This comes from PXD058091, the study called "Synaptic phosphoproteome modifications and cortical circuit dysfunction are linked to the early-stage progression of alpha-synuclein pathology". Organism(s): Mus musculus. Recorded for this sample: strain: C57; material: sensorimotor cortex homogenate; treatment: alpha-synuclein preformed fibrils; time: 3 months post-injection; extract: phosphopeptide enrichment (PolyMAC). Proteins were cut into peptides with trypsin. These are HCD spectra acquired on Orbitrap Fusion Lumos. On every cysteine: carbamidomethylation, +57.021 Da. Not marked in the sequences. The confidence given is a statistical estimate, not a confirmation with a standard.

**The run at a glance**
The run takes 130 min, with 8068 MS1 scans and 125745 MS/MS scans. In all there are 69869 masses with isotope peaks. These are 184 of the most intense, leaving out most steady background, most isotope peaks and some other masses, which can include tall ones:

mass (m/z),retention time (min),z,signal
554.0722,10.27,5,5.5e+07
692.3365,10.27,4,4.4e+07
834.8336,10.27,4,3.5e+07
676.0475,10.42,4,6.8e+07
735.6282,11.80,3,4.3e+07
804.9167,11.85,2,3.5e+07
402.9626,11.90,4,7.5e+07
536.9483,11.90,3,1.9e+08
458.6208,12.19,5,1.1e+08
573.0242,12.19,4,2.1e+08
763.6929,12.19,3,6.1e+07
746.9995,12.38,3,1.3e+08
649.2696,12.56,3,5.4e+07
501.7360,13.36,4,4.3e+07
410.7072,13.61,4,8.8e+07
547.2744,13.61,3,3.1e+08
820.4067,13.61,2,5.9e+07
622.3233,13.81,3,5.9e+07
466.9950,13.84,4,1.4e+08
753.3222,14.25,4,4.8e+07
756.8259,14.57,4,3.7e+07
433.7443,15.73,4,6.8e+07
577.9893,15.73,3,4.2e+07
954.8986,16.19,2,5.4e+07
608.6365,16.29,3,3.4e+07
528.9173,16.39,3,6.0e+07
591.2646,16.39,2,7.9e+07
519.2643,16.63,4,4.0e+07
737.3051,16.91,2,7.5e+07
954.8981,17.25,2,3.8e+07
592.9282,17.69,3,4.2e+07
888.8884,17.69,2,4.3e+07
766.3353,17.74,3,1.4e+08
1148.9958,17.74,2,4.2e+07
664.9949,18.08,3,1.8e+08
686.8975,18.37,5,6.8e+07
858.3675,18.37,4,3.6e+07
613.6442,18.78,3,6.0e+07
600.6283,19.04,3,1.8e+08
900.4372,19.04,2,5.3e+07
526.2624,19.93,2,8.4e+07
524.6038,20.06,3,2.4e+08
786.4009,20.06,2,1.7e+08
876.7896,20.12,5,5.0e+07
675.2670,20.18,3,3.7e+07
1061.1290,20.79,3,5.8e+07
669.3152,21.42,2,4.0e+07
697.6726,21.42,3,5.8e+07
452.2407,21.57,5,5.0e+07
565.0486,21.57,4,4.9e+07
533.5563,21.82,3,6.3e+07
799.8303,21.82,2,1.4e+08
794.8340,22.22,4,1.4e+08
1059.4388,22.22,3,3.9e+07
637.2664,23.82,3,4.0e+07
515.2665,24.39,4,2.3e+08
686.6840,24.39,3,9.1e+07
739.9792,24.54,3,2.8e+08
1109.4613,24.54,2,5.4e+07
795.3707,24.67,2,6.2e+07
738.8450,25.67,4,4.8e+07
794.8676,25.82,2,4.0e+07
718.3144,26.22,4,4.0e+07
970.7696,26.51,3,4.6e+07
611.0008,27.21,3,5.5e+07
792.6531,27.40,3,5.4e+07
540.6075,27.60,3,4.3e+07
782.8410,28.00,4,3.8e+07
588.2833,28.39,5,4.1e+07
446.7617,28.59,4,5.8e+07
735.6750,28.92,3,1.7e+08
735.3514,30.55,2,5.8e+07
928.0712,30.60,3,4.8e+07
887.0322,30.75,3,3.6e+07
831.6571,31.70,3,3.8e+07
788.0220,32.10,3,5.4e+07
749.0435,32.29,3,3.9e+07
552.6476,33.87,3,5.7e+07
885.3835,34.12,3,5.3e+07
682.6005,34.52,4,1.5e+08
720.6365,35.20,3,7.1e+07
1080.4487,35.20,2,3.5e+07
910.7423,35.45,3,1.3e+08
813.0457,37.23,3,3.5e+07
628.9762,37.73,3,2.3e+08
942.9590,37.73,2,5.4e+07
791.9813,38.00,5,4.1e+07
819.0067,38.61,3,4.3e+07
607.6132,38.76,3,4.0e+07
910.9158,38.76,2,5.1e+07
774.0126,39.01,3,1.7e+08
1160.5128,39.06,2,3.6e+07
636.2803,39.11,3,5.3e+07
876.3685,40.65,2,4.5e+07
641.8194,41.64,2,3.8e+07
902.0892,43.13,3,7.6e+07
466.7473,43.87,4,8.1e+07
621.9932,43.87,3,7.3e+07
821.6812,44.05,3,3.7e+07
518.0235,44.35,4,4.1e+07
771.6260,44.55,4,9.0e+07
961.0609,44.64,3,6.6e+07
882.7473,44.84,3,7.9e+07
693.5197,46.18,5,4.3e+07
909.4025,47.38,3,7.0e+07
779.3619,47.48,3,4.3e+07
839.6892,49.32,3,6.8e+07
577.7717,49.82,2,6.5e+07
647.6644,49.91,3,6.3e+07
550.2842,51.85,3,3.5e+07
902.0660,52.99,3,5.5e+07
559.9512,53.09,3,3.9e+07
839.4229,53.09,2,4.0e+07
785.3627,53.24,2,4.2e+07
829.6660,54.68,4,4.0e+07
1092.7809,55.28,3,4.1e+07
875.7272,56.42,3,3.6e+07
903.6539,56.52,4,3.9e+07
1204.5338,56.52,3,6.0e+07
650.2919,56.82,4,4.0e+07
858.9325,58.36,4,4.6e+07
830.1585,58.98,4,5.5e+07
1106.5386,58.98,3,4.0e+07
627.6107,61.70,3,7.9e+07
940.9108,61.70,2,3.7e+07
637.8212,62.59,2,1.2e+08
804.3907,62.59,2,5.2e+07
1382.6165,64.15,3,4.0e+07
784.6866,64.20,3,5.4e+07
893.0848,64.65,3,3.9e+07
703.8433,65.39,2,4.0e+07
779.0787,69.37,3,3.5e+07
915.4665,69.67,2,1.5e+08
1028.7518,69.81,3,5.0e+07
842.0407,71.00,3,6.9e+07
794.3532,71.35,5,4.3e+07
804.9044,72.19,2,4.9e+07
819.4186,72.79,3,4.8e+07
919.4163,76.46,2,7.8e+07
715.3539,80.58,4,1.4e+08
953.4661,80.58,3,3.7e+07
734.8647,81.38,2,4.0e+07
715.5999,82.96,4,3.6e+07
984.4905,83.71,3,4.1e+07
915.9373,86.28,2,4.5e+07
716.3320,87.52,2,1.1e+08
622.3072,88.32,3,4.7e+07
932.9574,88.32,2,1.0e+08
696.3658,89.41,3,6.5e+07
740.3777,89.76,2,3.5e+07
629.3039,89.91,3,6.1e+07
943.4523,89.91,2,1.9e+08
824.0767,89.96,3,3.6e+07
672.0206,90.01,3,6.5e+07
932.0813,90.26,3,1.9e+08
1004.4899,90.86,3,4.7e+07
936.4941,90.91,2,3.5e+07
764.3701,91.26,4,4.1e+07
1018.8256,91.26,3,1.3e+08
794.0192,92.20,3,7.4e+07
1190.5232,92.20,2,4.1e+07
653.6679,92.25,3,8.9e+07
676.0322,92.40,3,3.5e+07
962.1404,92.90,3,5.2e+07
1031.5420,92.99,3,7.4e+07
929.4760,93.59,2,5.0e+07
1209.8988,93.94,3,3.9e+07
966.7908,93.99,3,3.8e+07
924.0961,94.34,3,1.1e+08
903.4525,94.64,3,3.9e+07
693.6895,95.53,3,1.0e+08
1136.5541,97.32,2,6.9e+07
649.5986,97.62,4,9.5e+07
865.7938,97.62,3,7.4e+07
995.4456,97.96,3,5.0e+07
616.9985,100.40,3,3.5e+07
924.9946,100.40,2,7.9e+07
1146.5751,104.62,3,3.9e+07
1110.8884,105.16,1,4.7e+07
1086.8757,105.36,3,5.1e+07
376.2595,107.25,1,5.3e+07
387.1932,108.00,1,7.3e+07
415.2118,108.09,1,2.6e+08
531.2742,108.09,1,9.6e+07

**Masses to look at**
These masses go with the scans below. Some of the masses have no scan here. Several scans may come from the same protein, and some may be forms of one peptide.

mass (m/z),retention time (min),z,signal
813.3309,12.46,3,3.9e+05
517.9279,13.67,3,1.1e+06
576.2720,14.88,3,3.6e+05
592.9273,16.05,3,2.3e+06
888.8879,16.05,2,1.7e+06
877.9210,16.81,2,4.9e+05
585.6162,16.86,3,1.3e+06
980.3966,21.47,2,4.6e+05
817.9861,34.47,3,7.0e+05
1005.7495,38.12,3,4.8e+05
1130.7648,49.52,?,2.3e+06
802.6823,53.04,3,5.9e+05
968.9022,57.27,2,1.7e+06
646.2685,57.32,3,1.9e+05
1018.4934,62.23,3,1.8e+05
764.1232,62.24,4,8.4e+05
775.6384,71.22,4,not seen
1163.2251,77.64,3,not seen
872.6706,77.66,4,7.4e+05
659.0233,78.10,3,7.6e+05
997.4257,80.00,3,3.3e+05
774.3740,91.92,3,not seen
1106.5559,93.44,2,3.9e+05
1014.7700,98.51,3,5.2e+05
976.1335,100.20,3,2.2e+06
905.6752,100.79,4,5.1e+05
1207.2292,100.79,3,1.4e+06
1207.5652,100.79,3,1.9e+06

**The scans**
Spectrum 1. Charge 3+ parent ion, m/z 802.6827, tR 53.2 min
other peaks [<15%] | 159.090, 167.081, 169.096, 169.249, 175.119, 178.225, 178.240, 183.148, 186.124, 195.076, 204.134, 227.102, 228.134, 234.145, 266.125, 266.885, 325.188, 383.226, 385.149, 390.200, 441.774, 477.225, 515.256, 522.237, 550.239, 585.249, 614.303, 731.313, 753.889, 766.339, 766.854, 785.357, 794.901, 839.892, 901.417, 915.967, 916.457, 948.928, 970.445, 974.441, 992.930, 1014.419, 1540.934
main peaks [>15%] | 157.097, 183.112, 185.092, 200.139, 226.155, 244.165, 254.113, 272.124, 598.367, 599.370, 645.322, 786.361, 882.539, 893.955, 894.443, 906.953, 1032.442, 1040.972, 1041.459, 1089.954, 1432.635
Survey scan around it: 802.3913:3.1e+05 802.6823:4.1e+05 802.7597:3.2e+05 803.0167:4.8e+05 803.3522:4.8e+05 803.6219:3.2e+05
Ions assigned: 200.14 is a2, 1040.97 is y21-98^2, 1432.64 is y15-98, 645.32 is y7, 272.12 is internal PSS, 254.11 is internal PSS-18, 1089.95 is y21^2, 948.93 is y19-98^2, 477.23 is y5, 204.13 is y2, 839.89 is y17-98^2, 325.19 is b3, 228.13 is b2, 266.13 is y6-17^2, 390.20 is y4, 186.12 is y2-18
Peptide: NLPSSMFVSSDDASRS(+79.97)PASGEGK
Est. probability: 60%
Other contenders: NLPSSMFVSSDDAS(+79.97)RSPASGEGK (15%); NLPSSMFVSS(+79.97)DDASRSPASGEGK (10%); NLPSSMFVS(+79.97)SDDASRSPASGEGK (5%)
The site of the modification is ambiguous.

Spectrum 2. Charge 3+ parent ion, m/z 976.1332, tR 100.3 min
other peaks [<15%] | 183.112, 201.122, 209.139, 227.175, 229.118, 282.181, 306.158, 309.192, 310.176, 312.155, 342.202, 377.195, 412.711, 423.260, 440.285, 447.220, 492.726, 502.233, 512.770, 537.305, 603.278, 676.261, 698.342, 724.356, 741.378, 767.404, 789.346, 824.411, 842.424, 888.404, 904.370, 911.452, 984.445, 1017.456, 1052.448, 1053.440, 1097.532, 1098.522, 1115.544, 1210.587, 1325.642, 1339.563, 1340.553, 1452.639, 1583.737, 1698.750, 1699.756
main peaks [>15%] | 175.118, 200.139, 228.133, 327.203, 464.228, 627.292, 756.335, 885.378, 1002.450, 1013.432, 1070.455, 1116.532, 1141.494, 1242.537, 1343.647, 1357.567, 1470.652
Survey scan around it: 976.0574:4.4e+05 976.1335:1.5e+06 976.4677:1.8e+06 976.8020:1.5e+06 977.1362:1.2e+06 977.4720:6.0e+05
Ions assigned: 1070.46 is y9, 1357.57 is y12, 1141.49 is y10, 1242.54 is y11, 885.38 is y7, 1470.65 is y13, 627.29 is y5, 756.34 is y6, 464.23 is y4, 1343.65 is b12, 327.20 is b3, 1013.43 is y8, 228.13 is b2, 175.12 is y1, 1002.45 is b9, 200.14 is a2, 342.20 is internal LLD, 201.12 is internal ID-28, 1115.54 is b10, 1325.64 is b12-18, 984.45 is b9-18, 229.12 is internal ID, 741.38 is b7, 1340.55 is y12-17, 1053.44 is y9-17, 377.20 is y3, 306.16 is y2, 1339.56 is y12-18, 502.23 is internal CLLD, 1452.64 is y13-18, 1699.76 is y15 iso1, 824.41 is b8-18, 309.19 is b3-18, 310.18 is b3-17, 724.36 is b7-17, 1698.75 is y15, 1098.52 is b10-17, 842.42 is b8, 1097.53 is b10-18, 423.26 is b4-17, 1583.74 is y14, 537.31 is b5-18, 227.18 is internal LL, 440.29 is b4, 1052.45 is y9-18
Peptide: QVVIDGETCLLDILDTAGQEEYSAMR
Est. probability: 99%

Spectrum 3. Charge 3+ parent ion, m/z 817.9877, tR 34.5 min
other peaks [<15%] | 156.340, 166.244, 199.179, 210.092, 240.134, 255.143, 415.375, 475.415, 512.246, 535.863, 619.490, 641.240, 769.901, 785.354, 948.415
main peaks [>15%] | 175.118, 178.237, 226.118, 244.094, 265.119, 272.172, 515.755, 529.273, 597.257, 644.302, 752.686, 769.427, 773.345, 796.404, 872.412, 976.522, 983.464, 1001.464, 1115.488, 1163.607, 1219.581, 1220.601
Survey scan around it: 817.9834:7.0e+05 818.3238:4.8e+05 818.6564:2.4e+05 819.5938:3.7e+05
Ions assigned: 773.35 is y6, 272.17 is y2, 872.41 is y7, 644.30 is y5, 529.27 is y4, 175.12 is y1, 265.12 is a2, 1001.46 is y8, 1115.49 is y9, 244.09 is internal EN, 512.25 is y4-17, 255.14 is y2-17
Peptide: YEKEFGDGS(+79.97)DENEVEDQEPR
Est. probability: 90%

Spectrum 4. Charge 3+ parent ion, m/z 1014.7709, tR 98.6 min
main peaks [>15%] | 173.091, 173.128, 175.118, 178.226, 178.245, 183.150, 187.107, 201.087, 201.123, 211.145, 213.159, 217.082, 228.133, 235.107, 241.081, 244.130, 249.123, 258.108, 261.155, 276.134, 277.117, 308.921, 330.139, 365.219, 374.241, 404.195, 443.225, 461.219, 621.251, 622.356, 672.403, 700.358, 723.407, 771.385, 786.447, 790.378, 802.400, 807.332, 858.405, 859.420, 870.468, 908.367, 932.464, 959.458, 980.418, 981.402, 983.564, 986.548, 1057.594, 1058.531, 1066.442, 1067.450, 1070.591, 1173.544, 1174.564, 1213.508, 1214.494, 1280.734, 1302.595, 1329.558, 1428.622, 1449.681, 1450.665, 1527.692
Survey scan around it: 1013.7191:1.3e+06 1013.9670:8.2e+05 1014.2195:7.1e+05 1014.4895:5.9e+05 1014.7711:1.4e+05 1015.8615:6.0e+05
Ions assigned: 959.46 is y8, 858.41 is y7, 1173.54 is y10, 1428.62 is y23^2, 771.39 is y6, 1058.53 is y9, 1302.60 is y11, 175.12 is y1, 1449.68 is y12, 187.11 is b2
Peptide: SVSFEDSLFEECYFEDVTSSNTFFR
Est. probability: 90%
Further peaks fit a co-eluting peptide: EAFQEALAAAGDKLVVVDFSATWCGPCK, charge 3, m/z 1014.16; its peaks: 201.09 is b2, 404.20 is y3, 461.22 is y4, 621.25 is y5, 807.33 is y6, 1066.44 is y9, 1213.51 is y10

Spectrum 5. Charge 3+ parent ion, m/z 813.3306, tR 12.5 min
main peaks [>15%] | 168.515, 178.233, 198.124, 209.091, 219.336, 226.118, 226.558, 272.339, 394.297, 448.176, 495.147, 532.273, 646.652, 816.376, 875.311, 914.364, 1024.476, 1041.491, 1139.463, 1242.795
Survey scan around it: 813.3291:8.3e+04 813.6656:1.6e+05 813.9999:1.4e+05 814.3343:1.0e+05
Ions assigned: 1041.49 is y10-98, 532.27 is y5, 1139.46 is y10, 914.36 is y8, 875.31 is b9, 816.38 is y8-98
Peptide: DGGGENTDEAQPQPQSQS(+79.97)PSSNK
Est. probability: 55%
Other contenders: anything else (45%)

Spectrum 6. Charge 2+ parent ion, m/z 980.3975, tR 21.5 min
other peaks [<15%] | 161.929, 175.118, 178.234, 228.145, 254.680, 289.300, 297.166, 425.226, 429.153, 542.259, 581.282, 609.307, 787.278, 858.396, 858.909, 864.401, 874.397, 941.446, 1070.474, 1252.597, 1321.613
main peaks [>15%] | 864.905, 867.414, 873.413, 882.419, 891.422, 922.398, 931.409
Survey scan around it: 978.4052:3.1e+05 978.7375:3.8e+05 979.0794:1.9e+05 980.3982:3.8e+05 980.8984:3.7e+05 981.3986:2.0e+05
Ions assigned: 931.41 is p-98^2, 941.45 is y9, 297.17 is b3-98, 425.23 is b4-98, 228.15 is b2, 1252.60 is y12-18, 1070.47 is y10, 609.31 is y5, 175.12 is y1
Peptide: RAS(+79.97)QS(+79.97)SLESSTGPSYSR
Est. probability: 40%
Other contenders: RAS(+79.97)QSS(+79.97)LESSTGPSYSR (30%); RASQS(+79.97)S(+79.97)LESSTGPSYSR (5%); anything else (25%)
The site of the modification is ambiguous.

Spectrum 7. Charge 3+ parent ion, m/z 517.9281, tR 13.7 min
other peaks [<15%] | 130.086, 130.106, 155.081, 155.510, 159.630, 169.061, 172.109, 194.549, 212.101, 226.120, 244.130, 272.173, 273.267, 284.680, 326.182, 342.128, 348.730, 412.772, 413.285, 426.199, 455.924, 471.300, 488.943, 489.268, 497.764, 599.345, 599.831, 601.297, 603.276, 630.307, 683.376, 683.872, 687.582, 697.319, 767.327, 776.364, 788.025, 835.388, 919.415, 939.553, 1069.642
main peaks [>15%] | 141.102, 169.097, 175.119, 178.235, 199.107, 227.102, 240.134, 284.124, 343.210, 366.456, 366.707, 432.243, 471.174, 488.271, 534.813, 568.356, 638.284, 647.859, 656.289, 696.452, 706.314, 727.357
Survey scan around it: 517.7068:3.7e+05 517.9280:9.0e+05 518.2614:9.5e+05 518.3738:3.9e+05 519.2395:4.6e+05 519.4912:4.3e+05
Ions assigned: 343.21 is y3, 227.10 is b2, 199.11 is a2, 175.12 is y1, 272.17 is y2, 326.18 is y3-17, 172.11 is y3^2
Peptide: EPVAQMPLMPDAPR
Est. probability: 90%

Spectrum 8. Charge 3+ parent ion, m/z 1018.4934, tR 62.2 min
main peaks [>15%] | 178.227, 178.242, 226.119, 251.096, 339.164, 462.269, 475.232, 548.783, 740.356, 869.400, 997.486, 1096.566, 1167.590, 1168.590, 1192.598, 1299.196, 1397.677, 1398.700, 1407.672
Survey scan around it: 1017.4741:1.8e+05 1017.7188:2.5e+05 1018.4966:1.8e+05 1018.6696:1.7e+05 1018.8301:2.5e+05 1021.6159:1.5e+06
Ions assigned: 869.40 is y7, 997.49 is y8, 462.27 is y4, 1096.57 is y9, 1168.59 is y10 iso1, 1167.59 is y10, 740.36 is y6, 1397.68 is y12, 1192.60 is b10, 548.78 is y9^2
Peptide: KLLEAHEEQNVDSYTEAVKEYDSISR
Est. probability: 90%

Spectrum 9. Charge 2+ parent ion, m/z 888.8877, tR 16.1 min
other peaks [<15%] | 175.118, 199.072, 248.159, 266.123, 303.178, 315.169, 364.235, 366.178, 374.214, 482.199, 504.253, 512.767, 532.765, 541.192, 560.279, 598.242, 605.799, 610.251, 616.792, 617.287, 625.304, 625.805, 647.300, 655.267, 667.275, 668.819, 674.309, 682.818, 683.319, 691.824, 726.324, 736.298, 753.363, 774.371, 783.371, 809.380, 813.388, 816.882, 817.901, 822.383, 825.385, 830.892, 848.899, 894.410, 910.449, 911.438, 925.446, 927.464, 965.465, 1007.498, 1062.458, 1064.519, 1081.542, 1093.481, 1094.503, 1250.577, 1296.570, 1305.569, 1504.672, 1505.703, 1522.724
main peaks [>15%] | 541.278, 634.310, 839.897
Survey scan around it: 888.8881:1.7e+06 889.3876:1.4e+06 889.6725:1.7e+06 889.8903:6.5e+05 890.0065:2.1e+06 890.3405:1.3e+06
Ions assigned: 634.31 is y13^2, 839.90 is p-98^2, 541.28 is y11^2, 175.12 is y1, 374.21 is y3, 910.45 is y9-17, 1064.52 is y11-17, 512.77 is y10^2, 691.82 is y14^2, 1007.50 is y10-17, 560.28 is y5, 504.25 is y10-17^2, 625.81 is y13-18^2 iso1, 532.77 is y11-17^2, 625.30 is y13-18^2, 683.32 is y14-18^2 iso1, 682.82 is y14-18^2, 1504.67 is b17-98, 1305.57 is b15-98, 813.39 is y8-17, 1250.58 is y13-17, 605.80 is y12^2, 598.24 is b7-98, 1081.54 is y11, 303.18 is y2, 655.27 is b8-98
Peptide: GGLS(+79.97)DGEGPPGGRGEAQR
Est. probability: 99%

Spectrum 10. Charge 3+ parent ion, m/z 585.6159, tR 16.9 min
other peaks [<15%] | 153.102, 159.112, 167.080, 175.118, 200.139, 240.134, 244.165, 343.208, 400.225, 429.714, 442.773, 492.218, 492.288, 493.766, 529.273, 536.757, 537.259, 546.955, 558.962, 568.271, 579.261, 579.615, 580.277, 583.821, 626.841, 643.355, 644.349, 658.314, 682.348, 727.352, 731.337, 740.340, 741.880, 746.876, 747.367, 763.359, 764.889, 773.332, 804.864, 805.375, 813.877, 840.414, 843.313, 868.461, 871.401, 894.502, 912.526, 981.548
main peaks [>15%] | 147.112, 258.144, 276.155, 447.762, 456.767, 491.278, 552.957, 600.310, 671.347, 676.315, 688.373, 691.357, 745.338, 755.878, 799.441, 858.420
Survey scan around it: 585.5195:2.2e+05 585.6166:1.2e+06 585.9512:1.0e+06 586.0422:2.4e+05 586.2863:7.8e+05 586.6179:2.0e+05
Ions assigned: 552.96 is p-98^3, 671.35 is b7, 676.32 is y6, 799.44 is b8, 491.28 is b10-98^2, 691.36 is b14-98^2, 276.16 is y2, 147.11 is y1, 447.76 is b9-18^2, 858.42 is y8-98, 258.14 is y2-18, 745.34 is y7-98, 755.88 is b15-98^2, 456.77 is b9^2, 600.31 is b6, 529.27 is b5, 643.36 is a7, 580.28 is b11-17^2, 579.26 is y5, 429.71 is y8-98^2, 981.55 is b10-98, 804.86 is b15^2, 843.31 is y7, 159.11 is a2, 579.62 is p-18^3, 912.53 is b9, 626.84 is b13-98^2, 740.34 is b14^2, 400.23 is b4, 731.34 is b14-18^2, 343.21 is b3, 200.14 is internal AK
Peptide: SVRGEAAKLS(+79.97)PSSEEK
Est. probability: 99%

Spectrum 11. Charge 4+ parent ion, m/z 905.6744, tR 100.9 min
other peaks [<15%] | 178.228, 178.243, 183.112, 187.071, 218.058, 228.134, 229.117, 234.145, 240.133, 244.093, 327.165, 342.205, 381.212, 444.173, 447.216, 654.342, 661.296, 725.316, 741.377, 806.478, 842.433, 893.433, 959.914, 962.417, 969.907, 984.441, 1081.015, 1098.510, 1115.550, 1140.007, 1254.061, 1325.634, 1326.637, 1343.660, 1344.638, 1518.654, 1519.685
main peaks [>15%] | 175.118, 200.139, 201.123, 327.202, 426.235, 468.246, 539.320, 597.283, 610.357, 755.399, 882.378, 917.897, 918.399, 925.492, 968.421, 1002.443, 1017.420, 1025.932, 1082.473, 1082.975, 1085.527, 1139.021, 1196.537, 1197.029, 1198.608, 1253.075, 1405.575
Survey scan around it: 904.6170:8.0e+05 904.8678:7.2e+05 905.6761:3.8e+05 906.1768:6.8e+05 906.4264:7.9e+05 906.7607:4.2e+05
Relative to scan 2, the neutral mass is about 693.29 Da heavier. Shared peaks include scan 2's b2, b3, b7, b8, b9, b10, b12 and y1.
Ions assigned: 1025.93 is y17^2, 1082.98 is y18^2 iso1, 968.42 is y16^2, 882.38 is y14^2, 1082.47 is y18^2, 1197.03 is y20^2 iso1, 597.28 is y4, 1196.54 is y20^2, 918.40 is y15^2 iso1, 1139.02 is y19^2, 1002.44 is b9, 917.90 is y15^2, 200.14 is a2, 201.12 is internal ID-28, 1017.42 is y17-17^2, 175.12 is y1, 327.20 is b3, 1253.08 is y21^2, 725.32 is y11^2, 228.13 is b2, 1115.55 is b10, 342.21 is internal LLD, 1343.66 is b12, 984.44 is b9-18, 1326.64 is b12-17, 244.09 is internal DQ, 842.43 is b8, 1098.51 is y28^3, 1325.63 is b12-18, 229.12 is internal ID, 959.91 is y16-17^2, 741.38 is b7
Peptide: QVVIDGETCLLDILDTAGQEEYSAMRDQYMR
Est. probability: 99%
Further peaks fit a co-eluting peptide: ADQELMTYSHDNIICGITSVSFSK, charge 3, m/z 906.09; its peaks: 187.07 is b2, 234.15 is y2, 381.21 is y3, 444.17 is b4, 468.25 is y4, 654.34 is y6, 755.40 is y7, 1085.53 is y10, 1198.61 is y11, 1405.58 is b12, 1518.65 is b13

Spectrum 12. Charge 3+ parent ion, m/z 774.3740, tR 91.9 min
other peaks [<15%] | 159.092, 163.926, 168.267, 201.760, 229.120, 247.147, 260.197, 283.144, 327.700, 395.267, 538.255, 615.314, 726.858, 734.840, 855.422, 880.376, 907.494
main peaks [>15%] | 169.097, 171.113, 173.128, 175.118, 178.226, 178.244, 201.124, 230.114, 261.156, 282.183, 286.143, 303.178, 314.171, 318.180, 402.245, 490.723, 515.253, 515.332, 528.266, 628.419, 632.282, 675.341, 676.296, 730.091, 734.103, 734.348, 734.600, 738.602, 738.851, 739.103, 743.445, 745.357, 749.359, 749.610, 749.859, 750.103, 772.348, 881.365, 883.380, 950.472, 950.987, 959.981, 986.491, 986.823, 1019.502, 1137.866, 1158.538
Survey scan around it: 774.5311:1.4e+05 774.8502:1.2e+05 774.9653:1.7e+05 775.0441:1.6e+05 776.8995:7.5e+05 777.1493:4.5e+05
Ions assigned: 175.12 is y1, 402.25 is y3, 734.35 is y13-17^2, 515.33 is y4, 318.18 is b3, 628.42 is y5, 303.18 is y2, 171.11 is b2, 743.45 is y6
Peptide: GIFYQIDSGSDLT(+79.97)TDLIVQR
Est. probability: 35%
Other contenders: GIFYQIDSGS(+79.97)DLTTDLIVQR (15%); GIFYQIDS(+79.97)GSDLTTDLIVQR (15%); GIFYQIDSGSDLTT(+79.97)DLIVQR (10%); anything else (25%)
The site of the modification is ambiguous.

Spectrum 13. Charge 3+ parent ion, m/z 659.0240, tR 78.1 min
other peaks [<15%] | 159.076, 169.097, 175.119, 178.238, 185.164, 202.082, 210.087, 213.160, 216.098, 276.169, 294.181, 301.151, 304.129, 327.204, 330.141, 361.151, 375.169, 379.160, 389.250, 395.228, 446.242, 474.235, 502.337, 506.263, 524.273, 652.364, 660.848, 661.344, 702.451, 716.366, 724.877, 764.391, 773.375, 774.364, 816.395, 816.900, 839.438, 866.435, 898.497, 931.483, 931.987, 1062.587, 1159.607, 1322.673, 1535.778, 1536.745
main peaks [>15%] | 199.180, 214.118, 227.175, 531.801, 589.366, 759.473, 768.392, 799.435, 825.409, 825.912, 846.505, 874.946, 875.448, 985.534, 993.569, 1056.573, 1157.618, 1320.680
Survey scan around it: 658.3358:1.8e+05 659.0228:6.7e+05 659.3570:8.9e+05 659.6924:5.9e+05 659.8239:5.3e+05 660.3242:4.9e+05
Ions assigned: 199.18 is a2, 227.18 is b2, 1157.62 is y10, 875.45 is y15^2 iso1, 1320.68 is y11, 985.53 is y8, 1056.57 is y9, 825.91 is y14^2 iso1, 825.41 is y14^2, 874.95 is y15^2, 799.44 is y6, 214.12 is internal VN, 768.39 is y13^2, 330.14 is internal NSQ, 216.10 is internal SQ, 276.17 is y2-18, 652.36 is y5, 866.44 is y15-17^2, 898.50 is y7, 506.26 is y4-18, 185.16 is internal LV-28, 294.18 is y2, 1159.61 is b11-17, 931.99 is y16^2 iso1, 524.27 is y4, 816.90 is y14-17^2, 716.37 is y12-17^2, 661.34 is y11^2 iso1, 395.23 is y3, 1535.78 is y13, 660.85 is y11^2, 724.88 is y12^2, 202.08 is internal NS, 213.16 is internal LV, 301.15 is internal VNS, 361.15 is internal SQY-18, 159.08 is internal AS, 327.20 is internal LVN, 379.16 is internal SQY, 931.48 is y16^2
Peptide: ILVNSQYTASVFKETFK
Est. probability: 99%

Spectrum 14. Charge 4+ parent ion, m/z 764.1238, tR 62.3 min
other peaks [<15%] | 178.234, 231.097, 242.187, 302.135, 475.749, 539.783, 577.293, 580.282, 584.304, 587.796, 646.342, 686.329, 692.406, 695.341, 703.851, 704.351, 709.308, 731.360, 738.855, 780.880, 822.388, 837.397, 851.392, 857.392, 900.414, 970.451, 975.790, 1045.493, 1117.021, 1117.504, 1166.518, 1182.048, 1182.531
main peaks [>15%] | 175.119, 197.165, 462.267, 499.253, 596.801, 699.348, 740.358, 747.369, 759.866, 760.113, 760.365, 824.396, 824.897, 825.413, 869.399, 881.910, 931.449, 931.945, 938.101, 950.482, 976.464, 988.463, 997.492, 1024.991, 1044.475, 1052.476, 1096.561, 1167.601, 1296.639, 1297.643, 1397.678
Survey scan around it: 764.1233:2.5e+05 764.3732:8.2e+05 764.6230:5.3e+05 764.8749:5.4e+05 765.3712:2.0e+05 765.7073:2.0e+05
The same neutral mass as scan 8, at another charge and at about the same time. The peaks in common include scan 8's y4, y6, y7, y8, y9, y10 and y12.
Ions assigned: 869.40 is y7, 997.49 is y8, 881.91 is y15^2, 740.36 is y6, 462.27 is y4, 1167.60 is y10, 596.80 is b10^2, 1096.56 is y9, 824.90 is y14^2 iso1, 760.11 is p-17^4 iso1, 824.40 is y14^2, 760.37 is p-17^4 iso2, 931.95 is y16^2 iso1, 499.25 is y8^2, 988.46 is y17^2, 1397.68 is y12, 938.10 is y24^3, 699.35 is y12^2, 759.87 is p-17^4, 950.48 is b8, 747.37 is b13^2, 1297.64 is y11 iso1, 931.45 is y16^2, 1296.64 is y11, 175.12 is y1, 686.33 is b18^3, 780.88 is y13^2, 704.35 is b12^2 iso1, 475.75 is b8^2, 539.78 is b9^2, 692.41 is b6, 970.45 is b17-18^2, 695.34 is b12-17^2, 577.29 is y5, 857.39 is y22^3, 738.86 is b13-17^2, 231.10 is internal TE, 646.34 is b11^2, 587.80 is b10-18^2, 900.41 is y23^3, 703.85 is b12^2, 584.30 is y10^2, 302.14 is internal VDS, 242.19 is b2, 851.39 is y7-18, 975.79 is y25^3, 1117.02 is y19^2
Peptide: KLLEAHEEQNVDSYTEAVKEYDSISR
Est. probability: 99%

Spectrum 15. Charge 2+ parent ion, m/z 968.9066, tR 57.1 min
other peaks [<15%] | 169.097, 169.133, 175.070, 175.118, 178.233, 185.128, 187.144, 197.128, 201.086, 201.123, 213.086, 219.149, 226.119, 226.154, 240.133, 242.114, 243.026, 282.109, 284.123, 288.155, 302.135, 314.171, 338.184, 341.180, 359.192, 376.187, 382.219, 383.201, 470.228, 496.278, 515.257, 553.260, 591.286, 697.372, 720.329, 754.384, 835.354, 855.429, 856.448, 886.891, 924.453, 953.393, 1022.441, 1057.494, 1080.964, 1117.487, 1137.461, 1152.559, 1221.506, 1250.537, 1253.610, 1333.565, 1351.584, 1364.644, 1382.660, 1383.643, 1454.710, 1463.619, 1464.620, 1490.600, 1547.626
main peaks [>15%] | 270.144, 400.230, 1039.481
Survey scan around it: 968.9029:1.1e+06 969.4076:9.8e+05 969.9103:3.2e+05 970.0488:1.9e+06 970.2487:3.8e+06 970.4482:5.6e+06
Ions assigned: 400.23 is y3, 270.14 is b3-18, 754.38 is y7-98, 288.16 is b3, 1137.46 is y10-98, 175.12 is y1, 515.26 is y4, 359.19 is b4, 383.20 is y3-17, 201.09 is internal AE, 855.43 is y8-98, 284.12 is internal AET-18, 1351.58 is y12-98, 1250.54 is y11-98, 302.14 is internal AET, 213.09 is internal DP, 185.13 is internal LA, 175.07 is b2, 226.12 is internal PQ, 382.22 is y3-18, 314.17 is internal LAE, 341.18 is b4-18, 201.12 is internal SL, 470.23 is b5-18
Peptide: SSLAETLDS(+79.97)TGS(+79.97)LDPQR
Est. probability: 95%

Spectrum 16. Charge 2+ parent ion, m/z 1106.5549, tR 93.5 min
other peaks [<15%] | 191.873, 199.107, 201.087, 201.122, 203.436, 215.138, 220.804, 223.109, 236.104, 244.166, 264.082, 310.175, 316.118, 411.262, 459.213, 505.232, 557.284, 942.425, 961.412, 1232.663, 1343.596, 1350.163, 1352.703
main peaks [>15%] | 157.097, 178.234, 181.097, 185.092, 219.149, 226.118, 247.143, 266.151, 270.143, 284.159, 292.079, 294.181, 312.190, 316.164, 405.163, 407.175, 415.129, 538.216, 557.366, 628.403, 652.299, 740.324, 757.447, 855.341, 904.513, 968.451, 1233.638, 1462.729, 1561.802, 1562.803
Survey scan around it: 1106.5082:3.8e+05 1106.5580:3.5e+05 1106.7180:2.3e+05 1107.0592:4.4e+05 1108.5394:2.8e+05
Ions assigned: 407.18 is b3, 557.37 is y5, 405.16 is internal CML, 1462.73 is y13, 628.40 is y6, 219.15 is a2, 904.51 is y8, 1562.80 is y14 iso1, 270.14 is internal APT, 247.14 is b2, 294.18 is internal PTL-18, 1561.80 is y14, 757.45 is y7, 538.22 is b4, 312.19 is internal PTL, 1232.66 is y11, 411.26 is internal PTLV
Peptide: FVCMLVTEDNVFEAPTLVK
Est. probability: 99%

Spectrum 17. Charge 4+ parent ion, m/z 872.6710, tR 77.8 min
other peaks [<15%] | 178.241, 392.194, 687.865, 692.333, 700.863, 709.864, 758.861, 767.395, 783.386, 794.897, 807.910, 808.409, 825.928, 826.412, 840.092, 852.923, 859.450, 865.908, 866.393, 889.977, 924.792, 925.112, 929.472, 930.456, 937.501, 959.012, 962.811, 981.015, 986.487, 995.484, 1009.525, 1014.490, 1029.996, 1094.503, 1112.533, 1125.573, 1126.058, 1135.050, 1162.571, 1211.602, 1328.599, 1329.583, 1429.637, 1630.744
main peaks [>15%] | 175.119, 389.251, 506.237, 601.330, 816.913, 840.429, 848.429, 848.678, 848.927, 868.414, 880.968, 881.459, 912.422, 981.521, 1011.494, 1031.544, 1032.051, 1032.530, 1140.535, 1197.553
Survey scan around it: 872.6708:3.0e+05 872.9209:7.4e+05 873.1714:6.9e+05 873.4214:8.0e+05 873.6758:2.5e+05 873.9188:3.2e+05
Ions assigned: 912.42 is b8, 506.24 is b4, 601.33 is y5, 1197.55 is b11, 389.25 is y3, 1011.49 is b9, 1140.54 is b10, 175.12 is y1, 880.97 is y15-98^2, 1032.05 is y18-98^2 iso1, 868.41 is p-17^4, 816.91 is y14-98^2, 1031.54 is y18-98^2, 865.91 is y14^2, 937.50 is y16-98^2, 986.49 is b18^2, 1328.60 is b12, 1429.64 is b13, 767.40 is y13-98^2, 709.86 is y12-98^2, 783.39 is y20^3, 1125.57 is y20-98^2, 758.86 is y12^2, 981.02 is y17-98^2, 995.48 is b26^3, 1112.53 is a10
Peptide: (+42.01)-SYGRPPPDVEGMTSLKVDNLTYRTS(+79.97)PDTLR
Est. probability: 75%
Other contenders: (+42.01)-SYGRPPPDVEGMTSLKVDNLTYRT(+79.97)SPDTLR (10%); (+42.01)-SYGRPPPDVEGMTSLKVDNLT(+79.97)YRTSPDTLR (10%)
The site of the modification is ambiguous.

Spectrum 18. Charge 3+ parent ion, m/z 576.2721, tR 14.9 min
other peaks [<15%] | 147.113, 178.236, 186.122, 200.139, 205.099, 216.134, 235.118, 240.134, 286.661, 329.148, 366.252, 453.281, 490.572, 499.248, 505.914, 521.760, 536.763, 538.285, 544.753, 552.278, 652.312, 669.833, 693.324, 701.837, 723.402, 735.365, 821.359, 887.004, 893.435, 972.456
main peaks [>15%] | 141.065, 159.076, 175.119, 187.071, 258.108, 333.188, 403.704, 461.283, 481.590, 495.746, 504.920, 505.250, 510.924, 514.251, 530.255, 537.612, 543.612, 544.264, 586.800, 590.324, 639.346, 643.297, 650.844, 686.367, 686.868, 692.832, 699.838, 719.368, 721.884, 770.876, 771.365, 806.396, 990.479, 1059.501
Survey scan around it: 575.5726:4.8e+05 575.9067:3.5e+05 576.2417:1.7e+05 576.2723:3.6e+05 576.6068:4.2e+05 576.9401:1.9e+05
Ions assigned: 543.61 is p-98^3, 187.07 is b2, 495.75 is y9^2, 721.88 is y14-98^2, 159.08 is a2, 586.80 is y11-98^2, 806.40 is y7, 258.11 is b3, 333.19 is y3, 686.87 is y13-98^2 iso1, 175.12 is y1, 990.48 is y9, 639.35 is b7-98, 686.37 is y13-98^2, 590.32 is y5, 530.26 is y10-98^2, 650.84 is y12-98^2, 699.84 is y12^2, 461.28 is y4, 514.25 is y14^3, 1059.50 is y10-98, 770.88 is y14^2, 403.70 is y7^2, 719.37 is y6, 329.15 is b4, 893.44 is y8, 286.66 is y5-18^2, 200.14 is internal AK, 490.57 is y13^3
Peptide: GEAAKLS(+79.97)PSSEEKASR
Est. probability: 99%

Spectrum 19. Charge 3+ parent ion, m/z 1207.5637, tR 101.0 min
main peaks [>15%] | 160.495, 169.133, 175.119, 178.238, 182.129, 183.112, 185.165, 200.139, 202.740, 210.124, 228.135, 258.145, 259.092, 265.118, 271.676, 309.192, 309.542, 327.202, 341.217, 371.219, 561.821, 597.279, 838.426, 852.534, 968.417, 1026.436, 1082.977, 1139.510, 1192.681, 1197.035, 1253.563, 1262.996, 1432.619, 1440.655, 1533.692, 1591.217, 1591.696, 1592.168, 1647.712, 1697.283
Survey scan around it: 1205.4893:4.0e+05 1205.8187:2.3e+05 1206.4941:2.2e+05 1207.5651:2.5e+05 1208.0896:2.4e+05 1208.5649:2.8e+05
Ions assigned: 1139.51 is y19^2, 200.14 is a2, 1533.69 is y26^2, 228.14 is b2, 1253.56 is y21^2, 1591.22 is y27^2, 1440.66 is y24^2, 1697.28 is y29^2, 327.20 is b3, 597.28 is y4, 1197.04 is y20^2, 1026.44 is y17^2, 1647.71 is y28^2, 1432.62 is y11-17, 175.12 is y1, 210.12 is b2-18, 309.19 is b3-18, 1082.98 is y18^2, 259.09 is internal Q(+0.98)E
Peptide: QVVIDGETCLLDILDTAGQ(+0.98)EEYSAMRDQYMR
Est. probability: 45%
Other contenders: QVVIDGETCLLDILDTAGQEEYSAMRDQ(+0.98)YMR (10%); anything else (45%)
The site of the modification is ambiguous.

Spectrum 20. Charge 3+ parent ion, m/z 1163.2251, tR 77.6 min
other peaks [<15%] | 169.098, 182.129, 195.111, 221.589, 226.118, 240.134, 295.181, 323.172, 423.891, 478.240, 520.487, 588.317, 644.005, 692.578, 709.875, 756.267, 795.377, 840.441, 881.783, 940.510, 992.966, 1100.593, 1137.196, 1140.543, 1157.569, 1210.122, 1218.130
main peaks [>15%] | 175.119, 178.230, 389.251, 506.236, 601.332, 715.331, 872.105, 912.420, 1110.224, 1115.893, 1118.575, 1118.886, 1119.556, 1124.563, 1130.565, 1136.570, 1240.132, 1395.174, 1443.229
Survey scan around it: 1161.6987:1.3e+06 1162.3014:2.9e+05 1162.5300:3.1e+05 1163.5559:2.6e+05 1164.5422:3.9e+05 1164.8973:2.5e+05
Ions assigned: 1130.57 is p-98^3, 912.42 is b8, 506.24 is b4, 601.33 is y5, 389.25 is y3, 1395.17 is b25-98^2, 175.12 is y1, 715.33 is b13^2, 709.88 is y12-98^2, 1140.54 is b10, 478.24 is a4
Peptide: (+42.01)-SYGRPPPDVEGMTSLKVDNLTYRTS(+79.97)PDTLR
Est. probability: 75%
Other contenders: (+42.01)-SYGRPPPDVEGMTSLKVDNLT(+79.97)YRTSPDTLR (5%); (+42.01)-SYGRPPPDVEGMTSLKVDNLTYRT(+79.97)SPDTLR (5%); anything else (15%)
The site of the modification is ambiguous.

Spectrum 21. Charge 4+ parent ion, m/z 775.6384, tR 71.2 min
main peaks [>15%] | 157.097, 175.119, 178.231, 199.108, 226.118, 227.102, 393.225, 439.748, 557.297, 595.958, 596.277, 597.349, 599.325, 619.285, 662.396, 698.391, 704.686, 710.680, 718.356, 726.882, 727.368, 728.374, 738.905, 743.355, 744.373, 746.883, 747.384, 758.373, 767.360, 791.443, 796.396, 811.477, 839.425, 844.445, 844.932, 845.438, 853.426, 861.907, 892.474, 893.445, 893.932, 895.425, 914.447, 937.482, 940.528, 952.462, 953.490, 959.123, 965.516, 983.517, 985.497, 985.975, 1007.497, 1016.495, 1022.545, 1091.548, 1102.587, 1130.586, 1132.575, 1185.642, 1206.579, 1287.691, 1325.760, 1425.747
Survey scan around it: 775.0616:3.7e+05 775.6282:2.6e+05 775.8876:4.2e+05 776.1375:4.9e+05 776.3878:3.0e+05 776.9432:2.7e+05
Ions assigned: 893.45 is y16^2, 747.38 is y14-98^2, 1130.59 is b10, 175.12 is y1, 698.39 is y6, 965.52 is b9-18, 983.52 is b9, 811.48 is y7, 557.30 is b10-17^2, 791.44 is b7-18, 595.96 is y16^3, 844.45 is y16-98^2, 597.35 is y5, 439.75 is b8-18^2
Peptide: LRPQSVQSSFPSPPS(+79.97)PSSDVQLTTLAHR
Est. probability: 60%
Other contenders: LRPQSVQSSFPSPPSPS(+79.97)SDVQLTTLAHR (15%); LRPQSVQSSFPSPPSPSS(+79.97)DVQLTTLAHR (10%); anything else (15%)
The site of the modification is ambiguous.

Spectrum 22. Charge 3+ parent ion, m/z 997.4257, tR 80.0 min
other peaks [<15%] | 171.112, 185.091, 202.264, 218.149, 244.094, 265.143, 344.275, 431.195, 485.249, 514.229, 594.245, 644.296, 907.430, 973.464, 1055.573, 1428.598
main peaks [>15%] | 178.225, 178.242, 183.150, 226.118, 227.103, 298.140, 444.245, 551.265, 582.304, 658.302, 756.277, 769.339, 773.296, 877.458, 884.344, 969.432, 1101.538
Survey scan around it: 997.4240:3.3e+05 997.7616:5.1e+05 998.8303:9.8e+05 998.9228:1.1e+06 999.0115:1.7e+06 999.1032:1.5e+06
Ions assigned: 1101.54 is y10, 444.25 is y4, 658.30 is internal PPFQGM, 551.27 is y10^2, 298.14 is internal PEA, 218.15 is y2, 907.43 is y8
Peptide: MDSSNTQGIENPGFETT(+79.97)PPFQGMPEAK
Est. probability: 20%
Other contenders: MDSS(+79.97)NTQGIENPGFETTPPFQGMPEAK (15%); MDS(+79.97)SNTQGIENPGFETTPPFQGMPEAK (10%); MDSSNTQGIENPGFET(+79.97)TPPFQGMPEAK (5%); anything else (50%)
The site of the modification is ambiguous.

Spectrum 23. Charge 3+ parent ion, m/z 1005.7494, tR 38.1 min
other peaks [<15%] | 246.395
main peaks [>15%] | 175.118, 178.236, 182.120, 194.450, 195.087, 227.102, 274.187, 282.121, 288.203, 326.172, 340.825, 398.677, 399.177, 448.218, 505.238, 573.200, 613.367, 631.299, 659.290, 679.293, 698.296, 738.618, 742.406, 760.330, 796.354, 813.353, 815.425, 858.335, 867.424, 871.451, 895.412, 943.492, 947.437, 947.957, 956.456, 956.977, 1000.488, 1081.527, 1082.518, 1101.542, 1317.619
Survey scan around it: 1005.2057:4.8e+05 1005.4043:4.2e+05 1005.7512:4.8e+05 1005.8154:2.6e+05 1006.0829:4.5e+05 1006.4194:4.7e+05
Ions assigned: 659.29 is b5, 613.37 is y5, 175.12 is y1, 1101.54 is y9, 288.20 is y2, 796.35 is b6, 858.34 is b14-98^2, 895.41 is b7, 871.45 is y7, 1000.49 is y8, 505.24 is b8^2, 631.30 is a5, 742.41 is y6, 1317.62 is y11, 398.68 is b6^2, 867.42 is a7, 326.17 is internal EPV, 227.10 is internal EP, 448.22 is b7^2
Peptide: SDRYHHVNS(+79.97)YDEDDTTEEEPVEIR
Est. probability: 95%

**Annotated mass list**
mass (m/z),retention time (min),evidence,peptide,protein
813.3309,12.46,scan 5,DGGGENTDEAQPQPQSQS(+79.97)PSSNK (uncertain),"Ppp2r5d, if the peptide is right"
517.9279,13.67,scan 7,EPVAQMPLMPDAPR,Mast1
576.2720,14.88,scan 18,GEAAKLS(+79.97)PSSEEKASR,Dnajb2
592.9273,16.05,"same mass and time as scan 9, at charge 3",GGLS(+79.97)DGEGPPGGRGEAQR,Sv2a
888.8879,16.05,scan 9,GGLS(+79.97)DGEGPPGGRGEAQR,Sv2a
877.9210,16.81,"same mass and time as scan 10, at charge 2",SVRGEAAKLS(+79.97)PSSEEK,Dnajb2
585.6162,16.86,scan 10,SVRGEAAKLS(+79.97)PSSEEK,Dnajb2
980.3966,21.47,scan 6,RAS(+79.97)QS(+79.97)SLESSTGPSYSR (only a guess),"Rims2, if the peptide is right"
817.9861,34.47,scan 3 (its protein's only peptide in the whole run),YEKEFGDGS(+79.97)DENEVEDQEPR,Dnajc21 (rests on one peptide)
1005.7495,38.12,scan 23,SDRYHHVNS(+79.97)YDEDDTTEEEPVEIR,Mast1
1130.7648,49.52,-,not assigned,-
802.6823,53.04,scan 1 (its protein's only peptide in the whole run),NLPSSMFVSSDDASRS(+79.97)PASGEGK (site uncertain),Dbr1 (rests on one peptide)
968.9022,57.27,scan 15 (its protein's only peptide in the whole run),SSLAETLDS(+79.97)TGS(+79.97)LDPQR,Slc23a2 (rests on one peptide)
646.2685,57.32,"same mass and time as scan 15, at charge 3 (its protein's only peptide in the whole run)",SSLAETLDS(+79.97)TGS(+79.97)LDPQR,Slc23a2 (rests on one peptide)
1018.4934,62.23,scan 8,KLLEAHEEQNVDSYTEAVKEYDSISR,Napa
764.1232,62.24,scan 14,KLLEAHEEQNVDSYTEAVKEYDSISR,Napa
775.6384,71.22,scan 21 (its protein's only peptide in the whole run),LRPQSVQSSFPSPPS(+79.97)PSSDVQLTTLAHR (site uncertain),Aup1 (rests on one peptide)
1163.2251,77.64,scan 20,(+42.01)-SYGRPPPDVEGMTSLKVDNLTYRTS(+79.97)PDTLR (site uncertain),Srsf2
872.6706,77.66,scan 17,(+42.01)-SYGRPPPDVEGMTSLKVDNLTYRTS(+79.97)PDTLR (site uncertain),Srsf2
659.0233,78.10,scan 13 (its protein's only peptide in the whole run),ILVNSQYTASVFKETFK,Alg2 (rests on one peptide)
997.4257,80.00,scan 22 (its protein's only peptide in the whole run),MDSSNTQGIENPGFETT(+79.97)PPFQGMPEAK (only a guess),"Vsir, if the peptide is right (rests on one peptide)"
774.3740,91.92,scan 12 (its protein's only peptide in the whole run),GIFYQIDSGSDLT(+79.97)TDLIVQR (only a guess),"Pcyt2, if the peptide is right (rests on one peptide)"
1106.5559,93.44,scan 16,FVCMLVTEDNVFEAPTLVK,Alcam
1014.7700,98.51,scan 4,SVSFEDSLFEECYFEDVTSSNTFFR,Sv2a
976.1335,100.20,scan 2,QVVIDGETCLLDILDTAGQEEYSAMR,Kras (or a close relative)
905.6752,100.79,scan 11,QVVIDGETCLLDILDTAGQEEYSAMRDQYMR,Kras (or a close relative)
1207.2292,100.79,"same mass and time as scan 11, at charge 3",QVVIDGETCLLDILDTAGQEEYSAMRDQYMR,Kras (or a close relative)
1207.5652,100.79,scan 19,QVVIDGETCLLDILDTAGQ(+0.98)EEYSAMRDQYMR (only a guess),"Kras (or a close relative), if the peptide is right"

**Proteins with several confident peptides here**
- Scans 2 and 11: 2 peptides of GTPase KRas (Kras, P32883). These scans cover residues 43-73 of its 189 residues. Each could also come from a close relative. Scan 19 may belong here too.
- Scans 4 and 9: 2 peptides of Synaptic vesicle glycoprotein 2A (Sv2a, Q9JIS5). These scans cover residues 124-141 and 523-547 of its 742 residues.
- Scans 7 and 23: 2 peptides of Microtubule-associated serine/threonine-protein kinase 1 (Mast1, Q9R1L5). These scans cover residues 681-704 and 1463-1476 of its 1570 residues.
- Scans 10 and 18: 2 peptides of DnaJ homolog subfamily B member 2 (Dnajb2, Q9QYI5). These scans cover residues 302-320 of its 324 residues.